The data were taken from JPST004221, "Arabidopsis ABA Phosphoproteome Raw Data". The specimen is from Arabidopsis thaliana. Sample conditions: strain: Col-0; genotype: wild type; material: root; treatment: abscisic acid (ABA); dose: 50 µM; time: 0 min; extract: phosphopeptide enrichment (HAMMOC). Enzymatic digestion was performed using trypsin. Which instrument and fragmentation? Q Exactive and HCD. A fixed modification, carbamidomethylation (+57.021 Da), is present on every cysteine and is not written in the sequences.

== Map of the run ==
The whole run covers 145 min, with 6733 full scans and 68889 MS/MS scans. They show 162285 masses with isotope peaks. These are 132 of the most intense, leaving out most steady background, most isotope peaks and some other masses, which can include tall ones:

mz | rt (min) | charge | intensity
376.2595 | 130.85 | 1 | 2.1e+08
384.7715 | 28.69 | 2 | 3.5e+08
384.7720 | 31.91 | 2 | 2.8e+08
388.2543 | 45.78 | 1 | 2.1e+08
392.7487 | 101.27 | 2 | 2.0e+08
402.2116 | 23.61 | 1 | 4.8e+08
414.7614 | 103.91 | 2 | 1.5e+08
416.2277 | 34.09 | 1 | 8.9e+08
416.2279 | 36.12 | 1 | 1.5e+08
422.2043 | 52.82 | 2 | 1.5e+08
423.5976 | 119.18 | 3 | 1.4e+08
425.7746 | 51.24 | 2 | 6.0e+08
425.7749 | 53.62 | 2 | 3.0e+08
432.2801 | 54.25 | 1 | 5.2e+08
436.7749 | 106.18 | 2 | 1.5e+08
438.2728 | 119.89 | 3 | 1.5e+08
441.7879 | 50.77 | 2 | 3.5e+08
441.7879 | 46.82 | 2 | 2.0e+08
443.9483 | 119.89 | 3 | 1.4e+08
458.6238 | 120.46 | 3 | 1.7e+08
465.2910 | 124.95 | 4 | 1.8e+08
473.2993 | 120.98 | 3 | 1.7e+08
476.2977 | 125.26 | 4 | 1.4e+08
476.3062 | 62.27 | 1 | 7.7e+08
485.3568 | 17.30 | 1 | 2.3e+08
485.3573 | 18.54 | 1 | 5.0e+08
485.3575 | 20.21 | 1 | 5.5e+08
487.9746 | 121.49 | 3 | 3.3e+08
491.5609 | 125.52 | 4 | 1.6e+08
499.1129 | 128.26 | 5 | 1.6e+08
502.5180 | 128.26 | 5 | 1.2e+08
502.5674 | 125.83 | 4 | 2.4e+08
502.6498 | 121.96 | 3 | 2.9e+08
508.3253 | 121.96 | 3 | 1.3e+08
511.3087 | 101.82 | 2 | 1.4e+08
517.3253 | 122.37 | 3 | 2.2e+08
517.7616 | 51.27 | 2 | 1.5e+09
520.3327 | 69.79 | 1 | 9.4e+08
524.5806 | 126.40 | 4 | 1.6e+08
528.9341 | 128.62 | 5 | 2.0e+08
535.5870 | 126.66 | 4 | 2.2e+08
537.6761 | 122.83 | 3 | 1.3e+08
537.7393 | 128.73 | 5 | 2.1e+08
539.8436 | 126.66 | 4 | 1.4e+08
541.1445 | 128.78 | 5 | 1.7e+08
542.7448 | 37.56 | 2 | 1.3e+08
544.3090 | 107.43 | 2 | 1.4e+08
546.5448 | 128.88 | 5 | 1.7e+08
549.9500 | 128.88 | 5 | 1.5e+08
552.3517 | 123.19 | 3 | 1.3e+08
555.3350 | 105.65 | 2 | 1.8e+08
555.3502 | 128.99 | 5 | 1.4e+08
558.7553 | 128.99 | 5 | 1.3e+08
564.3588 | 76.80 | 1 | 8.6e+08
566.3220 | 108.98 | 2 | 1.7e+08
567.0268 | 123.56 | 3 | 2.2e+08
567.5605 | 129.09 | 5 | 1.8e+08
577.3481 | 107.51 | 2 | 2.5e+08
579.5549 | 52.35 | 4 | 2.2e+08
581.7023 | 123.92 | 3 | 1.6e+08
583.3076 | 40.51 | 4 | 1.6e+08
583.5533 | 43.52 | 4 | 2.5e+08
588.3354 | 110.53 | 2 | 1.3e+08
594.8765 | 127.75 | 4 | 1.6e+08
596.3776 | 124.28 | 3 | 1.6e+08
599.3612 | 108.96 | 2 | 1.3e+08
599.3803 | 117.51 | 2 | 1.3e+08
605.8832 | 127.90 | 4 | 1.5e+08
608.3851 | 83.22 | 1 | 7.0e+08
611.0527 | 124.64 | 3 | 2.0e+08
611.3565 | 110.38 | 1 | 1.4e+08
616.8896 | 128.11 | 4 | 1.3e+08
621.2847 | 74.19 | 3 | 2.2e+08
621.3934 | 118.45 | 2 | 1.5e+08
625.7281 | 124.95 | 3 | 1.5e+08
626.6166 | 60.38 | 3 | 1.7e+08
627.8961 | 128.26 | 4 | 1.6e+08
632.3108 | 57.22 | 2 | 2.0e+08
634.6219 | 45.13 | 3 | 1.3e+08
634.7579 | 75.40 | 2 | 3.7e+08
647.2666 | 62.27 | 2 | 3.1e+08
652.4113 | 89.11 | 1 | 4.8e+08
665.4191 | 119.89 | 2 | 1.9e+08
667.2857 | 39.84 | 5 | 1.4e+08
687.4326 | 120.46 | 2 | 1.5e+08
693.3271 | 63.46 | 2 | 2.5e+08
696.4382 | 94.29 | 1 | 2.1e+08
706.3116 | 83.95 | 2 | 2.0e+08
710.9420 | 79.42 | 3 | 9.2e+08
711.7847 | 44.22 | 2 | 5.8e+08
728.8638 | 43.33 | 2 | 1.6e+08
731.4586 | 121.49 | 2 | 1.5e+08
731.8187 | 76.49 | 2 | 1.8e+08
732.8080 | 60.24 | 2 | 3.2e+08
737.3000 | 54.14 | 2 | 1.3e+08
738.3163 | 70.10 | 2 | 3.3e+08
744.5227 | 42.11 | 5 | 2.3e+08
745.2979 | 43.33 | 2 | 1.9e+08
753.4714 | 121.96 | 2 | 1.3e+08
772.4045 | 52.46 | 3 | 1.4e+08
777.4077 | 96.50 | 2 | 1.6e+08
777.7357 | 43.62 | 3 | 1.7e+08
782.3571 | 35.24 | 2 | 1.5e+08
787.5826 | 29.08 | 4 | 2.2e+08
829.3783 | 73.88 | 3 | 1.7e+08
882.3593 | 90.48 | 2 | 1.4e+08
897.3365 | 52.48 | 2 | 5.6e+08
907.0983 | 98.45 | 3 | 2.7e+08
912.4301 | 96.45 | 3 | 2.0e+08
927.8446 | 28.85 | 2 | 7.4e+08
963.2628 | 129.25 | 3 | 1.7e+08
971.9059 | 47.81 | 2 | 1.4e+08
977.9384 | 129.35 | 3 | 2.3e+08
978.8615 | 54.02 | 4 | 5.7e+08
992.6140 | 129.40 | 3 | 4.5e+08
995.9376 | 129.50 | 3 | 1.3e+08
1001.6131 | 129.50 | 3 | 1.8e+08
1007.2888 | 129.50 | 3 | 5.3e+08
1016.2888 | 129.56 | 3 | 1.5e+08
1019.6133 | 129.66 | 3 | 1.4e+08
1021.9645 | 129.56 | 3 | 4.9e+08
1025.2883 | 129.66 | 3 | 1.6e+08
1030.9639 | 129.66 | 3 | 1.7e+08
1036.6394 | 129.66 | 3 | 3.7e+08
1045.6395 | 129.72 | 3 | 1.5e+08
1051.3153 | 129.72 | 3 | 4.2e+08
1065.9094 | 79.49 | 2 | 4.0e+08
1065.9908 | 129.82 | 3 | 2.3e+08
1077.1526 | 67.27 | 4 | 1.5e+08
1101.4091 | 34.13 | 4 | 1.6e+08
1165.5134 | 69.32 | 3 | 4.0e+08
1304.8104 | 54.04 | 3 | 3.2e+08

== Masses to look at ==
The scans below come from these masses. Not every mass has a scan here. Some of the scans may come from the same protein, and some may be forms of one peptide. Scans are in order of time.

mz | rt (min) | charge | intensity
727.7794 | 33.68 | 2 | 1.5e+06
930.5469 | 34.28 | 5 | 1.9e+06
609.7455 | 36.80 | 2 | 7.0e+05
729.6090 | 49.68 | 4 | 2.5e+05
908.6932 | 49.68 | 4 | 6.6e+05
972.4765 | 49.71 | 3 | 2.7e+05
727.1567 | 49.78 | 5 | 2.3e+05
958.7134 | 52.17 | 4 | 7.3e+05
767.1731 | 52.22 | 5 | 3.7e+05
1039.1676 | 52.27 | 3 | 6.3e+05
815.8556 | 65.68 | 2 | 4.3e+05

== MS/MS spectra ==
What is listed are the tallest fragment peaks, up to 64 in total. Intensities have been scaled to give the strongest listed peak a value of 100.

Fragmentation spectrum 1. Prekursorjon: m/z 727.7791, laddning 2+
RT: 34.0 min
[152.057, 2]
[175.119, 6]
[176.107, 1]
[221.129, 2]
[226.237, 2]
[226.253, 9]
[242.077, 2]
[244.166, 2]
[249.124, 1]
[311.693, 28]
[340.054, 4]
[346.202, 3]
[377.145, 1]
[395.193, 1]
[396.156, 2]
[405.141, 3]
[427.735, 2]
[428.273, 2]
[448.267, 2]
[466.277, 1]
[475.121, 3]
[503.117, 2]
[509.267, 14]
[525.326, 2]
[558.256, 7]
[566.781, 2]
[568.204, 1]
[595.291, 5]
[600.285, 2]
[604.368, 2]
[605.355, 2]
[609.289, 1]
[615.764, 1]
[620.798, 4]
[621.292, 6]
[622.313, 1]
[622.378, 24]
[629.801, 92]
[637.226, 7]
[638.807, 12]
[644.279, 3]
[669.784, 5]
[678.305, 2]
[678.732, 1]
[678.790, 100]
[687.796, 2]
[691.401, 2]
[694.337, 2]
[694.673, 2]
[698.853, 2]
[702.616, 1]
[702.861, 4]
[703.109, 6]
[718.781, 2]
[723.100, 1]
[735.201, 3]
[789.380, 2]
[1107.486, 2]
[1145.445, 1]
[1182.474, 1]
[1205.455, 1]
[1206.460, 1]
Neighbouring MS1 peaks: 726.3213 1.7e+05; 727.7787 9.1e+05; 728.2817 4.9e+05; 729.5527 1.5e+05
Possible identities:
1) S(+79.97)GDYYS(+79.97)PPPRR - 99%
Ion assignments:
175.12: y1
428.27: y3
525.33: y4
622.38: y5
311.69: y5^2
789.38: y6
395.19: y6^2
558.26: y8^2
615.76: y9^2
644.28: y10^2
340.05: b3
503.12: b4
605.36: y5-17
691.40: y6-98
346.20: y6-98^2
427.74: y7-98^2
509.27: y8-98^2
566.78: y9-98^2
595.29: y10-98^2
242.08: b3-98
405.14: b4-98
568.20: b5-98
735.20: b6-98
475.12: a4
678.79: p-98^2
448.27: internal PPPR

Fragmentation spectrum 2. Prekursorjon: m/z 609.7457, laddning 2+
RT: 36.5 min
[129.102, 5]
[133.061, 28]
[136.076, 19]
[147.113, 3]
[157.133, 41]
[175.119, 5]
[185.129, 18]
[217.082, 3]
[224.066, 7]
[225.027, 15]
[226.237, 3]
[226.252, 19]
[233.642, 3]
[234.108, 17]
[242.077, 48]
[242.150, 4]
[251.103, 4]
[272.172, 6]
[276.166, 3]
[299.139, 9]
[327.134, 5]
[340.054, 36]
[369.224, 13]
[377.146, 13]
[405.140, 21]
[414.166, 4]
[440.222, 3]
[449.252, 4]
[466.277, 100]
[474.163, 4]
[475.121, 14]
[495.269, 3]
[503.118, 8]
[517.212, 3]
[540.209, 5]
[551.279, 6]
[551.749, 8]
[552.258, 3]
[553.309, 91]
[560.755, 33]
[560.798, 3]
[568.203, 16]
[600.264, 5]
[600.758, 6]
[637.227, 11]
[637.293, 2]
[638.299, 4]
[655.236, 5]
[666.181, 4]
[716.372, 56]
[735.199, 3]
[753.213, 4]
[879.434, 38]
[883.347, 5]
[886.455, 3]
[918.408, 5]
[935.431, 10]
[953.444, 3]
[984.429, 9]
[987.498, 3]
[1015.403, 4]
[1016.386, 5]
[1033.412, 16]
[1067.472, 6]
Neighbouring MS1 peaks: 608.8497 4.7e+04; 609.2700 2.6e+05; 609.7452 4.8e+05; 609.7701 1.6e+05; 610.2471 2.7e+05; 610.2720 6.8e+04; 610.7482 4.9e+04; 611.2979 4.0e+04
Compared with scan 1, the neutral mass is about 236.07 Da lighter. Shared peaks include that scan's b3, b4 and y1. Moved by the same mass, divided by the ion's charge: that scan's y6 to 553.31 (y5 here), y8^2 to 440.22 (y7^2 here).
Possible identities:
1) S(+79.97)GDYYSPPPR - 99%
Ion assignments:
175.12: y1
272.17: y2
369.22: y3
466.28: y4
553.31: y5
716.37: y6
879.43: y7
440.22: y7^2
225.03: b2
340.05: b3
503.12: b4
666.18: b5
753.21: b6
449.25: y4-17
242.08: b3-98
405.14: b4-98
568.20: b5-98
655.24: b6-98
735.20: b6-18
475.12: a4
560.76: p-98^2
251.10: internal YS
299.14: internal YY-28
327.13: internal YY
414.17: internal YYS
136.08: immonium Y

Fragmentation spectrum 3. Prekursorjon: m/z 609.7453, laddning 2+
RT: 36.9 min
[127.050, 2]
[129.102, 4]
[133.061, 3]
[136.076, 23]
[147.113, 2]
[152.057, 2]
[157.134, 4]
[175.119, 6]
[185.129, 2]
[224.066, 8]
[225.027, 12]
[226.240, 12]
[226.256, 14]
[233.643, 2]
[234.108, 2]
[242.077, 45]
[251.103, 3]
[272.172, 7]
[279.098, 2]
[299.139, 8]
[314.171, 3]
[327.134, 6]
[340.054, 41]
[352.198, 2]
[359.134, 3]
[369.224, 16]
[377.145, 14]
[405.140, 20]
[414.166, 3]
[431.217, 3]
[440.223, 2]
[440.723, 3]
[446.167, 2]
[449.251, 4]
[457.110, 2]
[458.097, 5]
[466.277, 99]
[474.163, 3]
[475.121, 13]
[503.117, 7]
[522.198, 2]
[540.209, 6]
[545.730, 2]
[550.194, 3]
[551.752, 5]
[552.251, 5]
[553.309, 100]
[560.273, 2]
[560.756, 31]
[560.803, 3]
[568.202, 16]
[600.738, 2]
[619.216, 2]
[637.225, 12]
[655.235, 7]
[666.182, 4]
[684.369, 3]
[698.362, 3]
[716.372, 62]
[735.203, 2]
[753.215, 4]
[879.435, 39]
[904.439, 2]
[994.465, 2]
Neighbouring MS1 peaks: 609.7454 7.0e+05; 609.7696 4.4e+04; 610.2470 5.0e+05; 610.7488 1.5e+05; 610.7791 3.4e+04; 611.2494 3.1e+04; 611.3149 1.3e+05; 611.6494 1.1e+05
Same precursor as scan 2 and at about the same time. Shared peaks include scan 2's y1, y2, y3, y4, y5, y6, y7 and y7^2.
Possible identities:
1) S(+79.97)GDYYSPPPR - 99%
Ion assignments:
175.12: y1
272.17: y2
369.22: y3
466.28: y4
553.31: y5
716.37: y6
879.44: y7
440.22: y7^2
994.47: y8
225.03: b2
340.05: b3
503.12: b4
666.18: b5
753.22: b6
352.20: y3-17
449.25: y4-17
698.36: y6-18
431.22: y7-18^2
127.05: b2-98
242.08: b3-98
405.14: b4-98
568.20: b5-98
655.24: b6-98
735.20: b6-18
475.12: a4
560.76: p-98^2
600.74: p-18^2
251.10: internal YS
279.10: internal DY
299.14: internal YY-28
327.13: internal YY
414.17: internal YYS
136.08: immonium Y
440.72: y7^2 M+1

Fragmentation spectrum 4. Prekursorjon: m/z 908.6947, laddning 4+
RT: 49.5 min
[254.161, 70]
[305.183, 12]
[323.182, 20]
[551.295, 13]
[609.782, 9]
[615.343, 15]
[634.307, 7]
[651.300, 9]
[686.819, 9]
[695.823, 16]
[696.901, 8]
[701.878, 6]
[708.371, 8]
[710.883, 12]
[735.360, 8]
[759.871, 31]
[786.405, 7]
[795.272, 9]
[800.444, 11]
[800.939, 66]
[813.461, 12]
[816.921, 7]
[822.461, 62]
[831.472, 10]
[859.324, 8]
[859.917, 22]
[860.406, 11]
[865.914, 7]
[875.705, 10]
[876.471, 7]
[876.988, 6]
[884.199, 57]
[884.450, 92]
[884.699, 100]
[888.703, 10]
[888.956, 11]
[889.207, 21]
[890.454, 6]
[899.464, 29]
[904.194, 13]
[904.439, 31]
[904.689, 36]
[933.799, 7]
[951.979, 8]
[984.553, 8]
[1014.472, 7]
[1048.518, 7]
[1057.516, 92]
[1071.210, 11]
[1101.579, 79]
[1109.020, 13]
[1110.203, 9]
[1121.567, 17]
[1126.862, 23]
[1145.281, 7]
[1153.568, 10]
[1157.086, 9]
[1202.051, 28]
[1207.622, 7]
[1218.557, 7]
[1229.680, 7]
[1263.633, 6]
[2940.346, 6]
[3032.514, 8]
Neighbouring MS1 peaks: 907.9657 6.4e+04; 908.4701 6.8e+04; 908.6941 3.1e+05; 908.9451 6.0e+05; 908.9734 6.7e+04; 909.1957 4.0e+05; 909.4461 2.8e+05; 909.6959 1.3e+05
Possible identities:
1) RPS(+79.97)PAKDASVETAKPDAAASGEGEKPVAVTEAEGTK - 75%
2) RPSPAKDAS(+79.97)VETAKPDAAASGEGEKPVAVTEAEGTK - 10%
Ion assignments (top candidate):
305.18: y3
634.31: y6
735.36: y7
1101.58: y11
551.30: y11^2
1229.68: y12
615.34: y12^2
708.37: y14^2
1057.52: y22^2
1121.57: y23^2
1157.09: y24^2
1207.62: y25^2
1071.21: y33^3
1126.86: y34^3
254.16: b2
1218.56: b11
609.78: b11^2
695.82: b13^2
759.87: b14^2
865.91: b16^2
1109.02: b22^2
1202.05: b24^2
1048.52: y22-18^2
323.18: b3-98
651.30: b12-18^2
686.82: b13-18^2
710.88: b14-98^2
816.92: b16-98^2
884.20: p-98^4
904.19: p-18^4
904.44: p-17^4
884.45: p-98^4 M+1
884.70: p-98^4 M+2
904.69: p-17^4 M+1

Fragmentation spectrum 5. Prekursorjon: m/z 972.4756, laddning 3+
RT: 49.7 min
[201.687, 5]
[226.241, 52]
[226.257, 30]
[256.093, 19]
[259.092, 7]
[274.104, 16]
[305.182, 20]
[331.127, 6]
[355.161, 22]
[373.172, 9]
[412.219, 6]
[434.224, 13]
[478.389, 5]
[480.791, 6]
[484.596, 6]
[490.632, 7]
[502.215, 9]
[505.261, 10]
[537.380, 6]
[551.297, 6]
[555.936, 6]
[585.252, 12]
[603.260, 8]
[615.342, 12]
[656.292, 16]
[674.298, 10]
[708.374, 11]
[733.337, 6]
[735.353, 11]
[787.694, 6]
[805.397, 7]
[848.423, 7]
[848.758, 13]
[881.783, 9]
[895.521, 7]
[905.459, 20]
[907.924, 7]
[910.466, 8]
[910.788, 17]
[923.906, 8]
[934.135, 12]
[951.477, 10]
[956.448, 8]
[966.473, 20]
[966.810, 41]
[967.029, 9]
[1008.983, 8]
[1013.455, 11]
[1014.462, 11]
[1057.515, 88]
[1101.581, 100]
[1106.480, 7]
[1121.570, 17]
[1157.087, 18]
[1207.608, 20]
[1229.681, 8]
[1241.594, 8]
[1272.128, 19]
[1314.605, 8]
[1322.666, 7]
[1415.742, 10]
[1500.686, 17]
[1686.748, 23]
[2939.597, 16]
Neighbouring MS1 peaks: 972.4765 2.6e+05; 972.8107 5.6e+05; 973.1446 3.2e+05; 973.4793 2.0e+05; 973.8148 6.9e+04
Possible identities:
1) DASVETAKPDAAASGEGEKPVAVTEAEGTK - 99%
Ion assignments:
305.18: y3
434.22: y4
505.26: y5
735.35: y7
905.46: y9
1101.58: y11
551.30: y11^2
1229.68: y12
615.34: y12^2
1415.74: y14
708.37: y14^2
951.48: y20^2
1008.98: y21^2
1057.52: y22^2
1121.57: y23^2
1157.09: y24^2
1207.61: y25^2
1272.13: y26^2
934.14: y29^3
274.10: b3
373.17: b4
502.22: b5
603.26: b6
674.30: b7
1014.46: b10
1314.61: b14
1500.69: b16
1686.75: b18
907.92: b19^2
956.45: b20^2
1241.59: b26^2
256.09: b3-18
355.16: b4-18
585.25: b6-18
656.29: b7-18
966.47: p-18^3
966.81: p-17^3
331.13: internal SGEG
412.22: internal AKPD

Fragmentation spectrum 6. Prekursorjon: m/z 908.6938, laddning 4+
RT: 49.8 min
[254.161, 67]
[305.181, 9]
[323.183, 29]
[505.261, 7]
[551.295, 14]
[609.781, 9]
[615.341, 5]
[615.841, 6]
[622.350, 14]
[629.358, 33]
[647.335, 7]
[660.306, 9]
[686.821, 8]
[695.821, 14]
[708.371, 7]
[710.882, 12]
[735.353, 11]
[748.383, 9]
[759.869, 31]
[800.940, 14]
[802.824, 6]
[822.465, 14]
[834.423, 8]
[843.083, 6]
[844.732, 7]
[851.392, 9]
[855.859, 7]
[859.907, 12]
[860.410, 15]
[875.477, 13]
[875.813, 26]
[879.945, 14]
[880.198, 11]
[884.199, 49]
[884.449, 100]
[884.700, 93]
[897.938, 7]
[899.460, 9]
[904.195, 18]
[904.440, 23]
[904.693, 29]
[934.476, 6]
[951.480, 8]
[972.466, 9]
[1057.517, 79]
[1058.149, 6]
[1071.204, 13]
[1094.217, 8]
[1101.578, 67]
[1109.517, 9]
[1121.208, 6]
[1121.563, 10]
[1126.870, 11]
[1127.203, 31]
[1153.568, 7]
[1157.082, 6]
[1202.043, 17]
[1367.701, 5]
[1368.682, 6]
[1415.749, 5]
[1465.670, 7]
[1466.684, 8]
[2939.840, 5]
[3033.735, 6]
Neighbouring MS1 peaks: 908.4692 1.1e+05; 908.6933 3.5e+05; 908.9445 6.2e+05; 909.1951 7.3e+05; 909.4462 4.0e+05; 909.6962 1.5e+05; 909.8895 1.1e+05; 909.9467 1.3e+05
Compared with scan 5, this peptide measures about 716.34 Da heavier. Shared peaks include that scan's y11^2, y12^2, y14, y14^2, y20^2, y22^2, y23^2 and y24^2.
Possible identities:
1) RPS(+79.97)PAKDASVETAKPDAAASGEGEKPVAVTEAEGTK - 75%
2) RPSPAKDAS(+79.97)VETAKPDAAASGEGEKPVAVTEAEGTK - 10%
Ion assignments (top candidate):
305.18: y3
505.26: y5
735.35: y7
834.42: y8
1101.58: y11
551.30: y11^2
615.34: y12^2
1415.75: y14
708.37: y14^2
951.48: y20^2
1057.52: y22^2
1121.56: y23^2
1157.08: y24^2
1071.20: y33^3
1126.87: y34^3
254.16: b2
609.78: b11^2
660.31: b12^2
695.82: b13^2
759.87: b14^2
972.47: b19^2
1202.04: b24^2
323.18: b3-98
686.82: b13-18^2
710.88: b14-98^2
884.20: p-98^4
904.20: p-18^4
904.44: p-17^4
615.84: y12^2 M+1
884.45: p-98^4 M+1
884.70: p-98^4 M+2
904.69: p-17^4 M+1
1127.20: y34^3 M+1

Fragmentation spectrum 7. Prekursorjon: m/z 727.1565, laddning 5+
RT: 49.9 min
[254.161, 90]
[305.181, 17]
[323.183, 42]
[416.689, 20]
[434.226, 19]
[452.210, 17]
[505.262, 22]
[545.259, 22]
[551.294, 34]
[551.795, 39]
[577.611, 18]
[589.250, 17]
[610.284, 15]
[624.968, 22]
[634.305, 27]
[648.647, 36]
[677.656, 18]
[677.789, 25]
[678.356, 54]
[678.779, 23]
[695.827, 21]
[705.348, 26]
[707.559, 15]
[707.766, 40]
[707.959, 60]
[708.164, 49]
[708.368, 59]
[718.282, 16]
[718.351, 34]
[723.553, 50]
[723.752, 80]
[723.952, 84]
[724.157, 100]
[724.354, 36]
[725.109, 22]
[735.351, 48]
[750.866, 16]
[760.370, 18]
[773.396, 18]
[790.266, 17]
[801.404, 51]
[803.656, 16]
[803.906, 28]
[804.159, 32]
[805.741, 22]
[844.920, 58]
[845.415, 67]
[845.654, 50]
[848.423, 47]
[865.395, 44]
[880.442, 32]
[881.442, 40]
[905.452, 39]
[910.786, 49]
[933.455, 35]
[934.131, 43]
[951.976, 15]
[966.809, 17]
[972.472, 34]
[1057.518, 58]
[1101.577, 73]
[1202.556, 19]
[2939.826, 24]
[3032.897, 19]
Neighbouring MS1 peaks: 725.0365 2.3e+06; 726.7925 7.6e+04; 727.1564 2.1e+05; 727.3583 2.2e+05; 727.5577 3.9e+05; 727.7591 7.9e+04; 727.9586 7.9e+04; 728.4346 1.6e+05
Compared with scan 5, this peptide measures about 716.34 Da heavier. Recurring here: that scan's y5, y7, y9, y11, y11^2, y14^2, y22^2 and y29^3.
Possible identities:
1) RPS(+79.97)PAKDASVETAKPDAAASGEGEKPVAVTEAEGTK - 98%
Ion assignments:
305.18: y3
434.23: y4
505.26: y5
634.31: y6
735.35: y7
905.45: y9
1101.58: y11
551.29: y11^2
708.37: y14^2
801.40: y16^2
844.92: y17^2
880.44: y18^2
1057.52: y22^2
705.35: y22^3
848.42: y26^3
881.44: y27^3
934.13: y29^3
254.16: b2
589.25: b5
416.69: b7^2
452.21: b8^2
545.26: b10^2
695.83: b13^2
577.61: b16^3
624.97: b18^3
972.47: b19^2
648.65: b19^3
677.66: b20^3
933.46: b28^3
323.18: b3-98
750.87: b14-18^2
707.56: p-98^5
723.55: p-18^5
723.75: p-17^5
551.80: y11^2 M+1
707.77: p-98^5 M+1
723.95: p-17^5 M+1
724.16: p-17^5 M+2
724.35: p-17^5 M+3
845.42: y17^2 M+1

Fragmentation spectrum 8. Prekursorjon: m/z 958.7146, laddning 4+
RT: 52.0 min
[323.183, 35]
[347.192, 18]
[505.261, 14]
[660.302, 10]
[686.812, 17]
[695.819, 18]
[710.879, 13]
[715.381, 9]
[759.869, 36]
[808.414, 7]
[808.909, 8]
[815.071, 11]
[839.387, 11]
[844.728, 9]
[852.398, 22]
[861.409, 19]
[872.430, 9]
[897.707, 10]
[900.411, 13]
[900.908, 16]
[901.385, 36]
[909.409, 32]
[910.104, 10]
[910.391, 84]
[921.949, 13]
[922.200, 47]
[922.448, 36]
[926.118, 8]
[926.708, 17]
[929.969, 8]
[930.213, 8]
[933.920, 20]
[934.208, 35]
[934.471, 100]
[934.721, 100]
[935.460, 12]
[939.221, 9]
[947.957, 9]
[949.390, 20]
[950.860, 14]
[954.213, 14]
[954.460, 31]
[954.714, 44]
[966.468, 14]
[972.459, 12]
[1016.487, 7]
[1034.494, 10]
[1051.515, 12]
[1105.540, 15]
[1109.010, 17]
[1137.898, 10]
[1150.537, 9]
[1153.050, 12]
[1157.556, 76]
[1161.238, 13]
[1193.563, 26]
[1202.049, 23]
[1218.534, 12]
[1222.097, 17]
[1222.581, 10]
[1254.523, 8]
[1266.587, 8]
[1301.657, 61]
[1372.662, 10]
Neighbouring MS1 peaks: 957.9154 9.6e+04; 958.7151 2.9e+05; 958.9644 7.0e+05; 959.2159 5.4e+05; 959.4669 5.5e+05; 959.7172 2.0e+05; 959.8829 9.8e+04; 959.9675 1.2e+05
Relative to scan 7, this peptide measures about 200.08 Da heavier. The peaks in common include scan 7's b13^2 and b19^2. Moved by the same mass, divided by the ion's charge: scan 7's y3 to 505.26 (y5 here), y9 to 1105.54 (y11 here), y11 to 1301.66 (y13 here), y14^2 to 808.41 (y16^2 here), y22^2 to 1157.56 (y24^2 here).
Possible identities:
1) RPS(+79.97)PAKDASVETAKPDAAASGEGEKPVAVTEAEGTKAE - 80%
2) RPSPAKDAS(+79.97)VETAKPDAAASGEGEKPVAVTEAEGTKAE - 10%
Ion assignments (top candidate):
347.19: y3
505.26: y5
1034.49: y10
1105.54: y11
1301.66: y13
715.38: y14^2
808.41: y16^2
1051.52: y22^2
1157.56: y24^2
1137.90: y35^3
1193.56: y36^3
660.30: b12^2
695.82: b13^2
759.87: b14^2
972.46: b19^2
1109.01: b22^2
1202.05: b24^2
966.47: b29^3
1016.49: y10-18
323.18: b3-98
686.81: b13-18^2
710.88: b14-98^2
1153.05: b24-98^2
934.21: p-98^4
954.21: p-18^4
954.46: p-17^4
808.91: y16^2 M+1
954.71: p-17^4 M+1

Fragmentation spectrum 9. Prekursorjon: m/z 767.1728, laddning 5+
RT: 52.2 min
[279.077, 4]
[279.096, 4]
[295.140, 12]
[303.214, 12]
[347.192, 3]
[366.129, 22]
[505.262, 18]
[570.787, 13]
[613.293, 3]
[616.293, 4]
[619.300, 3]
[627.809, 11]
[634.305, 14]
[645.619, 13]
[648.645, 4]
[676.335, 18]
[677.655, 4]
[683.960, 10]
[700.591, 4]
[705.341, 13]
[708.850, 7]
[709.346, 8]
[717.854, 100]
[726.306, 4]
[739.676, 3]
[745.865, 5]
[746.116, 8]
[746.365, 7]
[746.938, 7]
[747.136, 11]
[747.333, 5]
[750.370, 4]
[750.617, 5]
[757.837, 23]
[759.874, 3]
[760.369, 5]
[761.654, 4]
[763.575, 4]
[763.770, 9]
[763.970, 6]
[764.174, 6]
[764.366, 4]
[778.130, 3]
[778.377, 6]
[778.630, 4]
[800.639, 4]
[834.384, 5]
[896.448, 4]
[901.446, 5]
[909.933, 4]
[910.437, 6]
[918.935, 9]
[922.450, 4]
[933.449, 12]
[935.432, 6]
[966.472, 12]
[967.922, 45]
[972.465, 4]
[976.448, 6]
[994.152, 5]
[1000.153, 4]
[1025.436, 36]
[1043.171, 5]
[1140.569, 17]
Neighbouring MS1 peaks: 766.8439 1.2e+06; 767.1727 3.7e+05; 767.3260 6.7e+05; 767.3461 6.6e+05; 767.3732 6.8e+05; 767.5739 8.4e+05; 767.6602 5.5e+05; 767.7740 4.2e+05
Possible identities:
1) RPS(+79.97)PAKDASVETAKPDAAASGEGEKPVAVTEAEGTKAE - 30%
2) RPSPAKDAS(+79.97)VETAKPDAAASGEGEKPVAVTEAEGTKAE - 25%
3) RPSPAKDASVET(+79.97)AKPDAAASGEGEKPVAVTEAEGTKAE - 20%
4) RPSPAKDASVETAKPDAAAS(+79.97)GEGEKPVAVTEAEGTKAE - 10%
Ion assignments (top candidate):
347.19: y3
505.26: y5
634.31: y6
705.34: y7
834.38: y8
935.43: y9
901.45: y18^2
759.87: b14^2
972.47: b19^2
648.65: b19^3
677.66: b20^3
739.68: b22^3
933.45: b28^3
966.47: b29^3
1000.15: b30^3
1043.17: b31^3
616.29: y6-18
763.58: p-18^5
763.77: p-17^5
763.97: p-17^5 M+1
764.17: p-17^5 M+2

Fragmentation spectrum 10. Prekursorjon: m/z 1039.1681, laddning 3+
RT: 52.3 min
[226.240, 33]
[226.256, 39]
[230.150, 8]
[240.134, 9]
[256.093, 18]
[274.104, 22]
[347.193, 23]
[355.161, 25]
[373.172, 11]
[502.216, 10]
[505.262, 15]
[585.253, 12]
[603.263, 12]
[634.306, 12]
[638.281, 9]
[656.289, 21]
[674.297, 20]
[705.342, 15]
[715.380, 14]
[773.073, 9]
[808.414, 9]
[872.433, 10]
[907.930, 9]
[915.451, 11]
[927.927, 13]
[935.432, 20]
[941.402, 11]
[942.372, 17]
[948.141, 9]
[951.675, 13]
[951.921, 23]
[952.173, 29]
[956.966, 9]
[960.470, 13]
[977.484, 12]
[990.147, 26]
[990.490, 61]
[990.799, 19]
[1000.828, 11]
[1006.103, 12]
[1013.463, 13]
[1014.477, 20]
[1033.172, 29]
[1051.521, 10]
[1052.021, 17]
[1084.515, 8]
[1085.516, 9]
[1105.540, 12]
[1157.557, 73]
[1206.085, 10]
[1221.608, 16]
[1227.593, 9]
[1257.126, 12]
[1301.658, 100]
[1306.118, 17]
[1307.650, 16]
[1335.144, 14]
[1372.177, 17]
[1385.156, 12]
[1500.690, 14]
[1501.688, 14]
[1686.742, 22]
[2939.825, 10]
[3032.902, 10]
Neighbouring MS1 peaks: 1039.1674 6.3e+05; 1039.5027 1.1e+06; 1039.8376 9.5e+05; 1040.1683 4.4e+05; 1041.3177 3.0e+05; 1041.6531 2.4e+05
Against scan 5, this peptide measures about 200.08 Da heavier. Shared peaks include scan 5's b4, b5, b6, b7, b10, b16, b18 and b19^2. Moved by the same mass: scan 5's y3 to 505.26 (y5 here), y4 to 634.31 (y6 here), y5 to 705.34 (y7 here), y7 to 935.43 (y9 here), y9 to 1105.54 (y11 here).
Possible identities:
1) DASVETAKPDAAASGEGEKPVAVTEAEGTKAE - 99%
Ion assignments:
347.19: y3
505.26: y5
634.31: y6
705.34: y7
935.43: y9
1105.54: y11
1301.66: y13
715.38: y14^2
808.41: y16^2
1051.52: y22^2
1157.56: y24^2
1221.61: y25^2
1257.13: y26^2
1307.65: y27^2
1372.18: y28^2
948.14: y29^3
1000.83: y31^3
274.10: b3
373.17: b4
502.22: b5
603.26: b6
674.30: b7
1014.48: b10
1085.52: b11
1227.59: b13
1500.69: b16
1686.74: b18
907.93: b19^2
1206.09: b25^2
1306.12: b27^2
1385.16: b29^2
256.09: b3-18
355.16: b4-18
585.25: b6-18
656.29: b7-18
1033.17: p-18^3
230.15: internal TK
1052.02: y22^2 M+1
1501.69: b16 M+1

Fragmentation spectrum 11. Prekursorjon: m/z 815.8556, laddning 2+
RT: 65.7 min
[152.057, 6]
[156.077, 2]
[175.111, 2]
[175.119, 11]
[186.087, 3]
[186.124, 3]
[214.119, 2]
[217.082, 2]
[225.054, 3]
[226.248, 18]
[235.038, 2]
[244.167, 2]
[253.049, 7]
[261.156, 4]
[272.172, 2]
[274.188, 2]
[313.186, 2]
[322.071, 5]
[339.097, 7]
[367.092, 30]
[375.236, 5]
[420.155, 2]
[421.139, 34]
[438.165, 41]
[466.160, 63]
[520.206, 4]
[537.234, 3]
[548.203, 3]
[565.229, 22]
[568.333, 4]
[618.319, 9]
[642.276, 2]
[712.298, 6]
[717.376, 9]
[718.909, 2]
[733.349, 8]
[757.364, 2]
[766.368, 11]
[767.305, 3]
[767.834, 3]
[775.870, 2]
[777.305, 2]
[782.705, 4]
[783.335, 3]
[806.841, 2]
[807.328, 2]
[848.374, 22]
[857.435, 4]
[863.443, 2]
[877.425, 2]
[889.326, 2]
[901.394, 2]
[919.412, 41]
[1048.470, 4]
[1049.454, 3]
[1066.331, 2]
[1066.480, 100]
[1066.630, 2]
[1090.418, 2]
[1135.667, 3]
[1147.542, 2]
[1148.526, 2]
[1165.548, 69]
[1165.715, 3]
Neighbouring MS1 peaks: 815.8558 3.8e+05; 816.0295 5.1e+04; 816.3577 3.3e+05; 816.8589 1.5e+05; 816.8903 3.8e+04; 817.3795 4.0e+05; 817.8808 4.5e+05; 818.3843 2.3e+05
Possible identities: no confident match

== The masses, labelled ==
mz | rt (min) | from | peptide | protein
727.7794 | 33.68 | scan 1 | S(+79.97)GDYYS(+79.97)PPPRR | SCL33
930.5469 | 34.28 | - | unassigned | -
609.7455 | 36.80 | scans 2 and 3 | S(+79.97)GDYYSPPPR | SCL33
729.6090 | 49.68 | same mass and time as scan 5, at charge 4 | DASVETAKPDAAASGEGEKPVAVTEAEGTK | At2g20760
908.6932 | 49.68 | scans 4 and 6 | RPS(+79.97)PAKDASVETAKPDAAASGEGEKPVAVTEAEGTK (site uncertain) | At2g20760
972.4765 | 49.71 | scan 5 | DASVETAKPDAAASGEGEKPVAVTEAEGTK | At2g20760
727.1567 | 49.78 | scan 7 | RPS(+79.97)PAKDASVETAKPDAAASGEGEKPVAVTEAEGTK | At2g20760
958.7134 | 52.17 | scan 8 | RPS(+79.97)PAKDASVETAKPDAAASGEGEKPVAVTEAEGTKAE (site uncertain) | At2g20760
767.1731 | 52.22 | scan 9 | RPS(+79.97)PAKDASVETAKPDAAASGEGEKPVAVTEAEGTKAE (site uncertain) | At2g20760
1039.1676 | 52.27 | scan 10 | DASVETAKPDAAASGEGEKPVAVTEAEGTKAE | At2g20760
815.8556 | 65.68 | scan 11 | unassigned | -

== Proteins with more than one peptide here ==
- Scans 1, 2 and 3: 2 peptides of Serine/arginine-rich SC35-like splicing factor SCL33 (SCL33, Q9SEU4). These scans cover residues 160-170 of its 287 residues.
- Scans 4, 5, 6, 7, 8, 9 and 10: 4 peptides of Clathrin light chain 1 (At2g20760, Q9SKU1). These scans cover residues 301-338 of its 338 residues.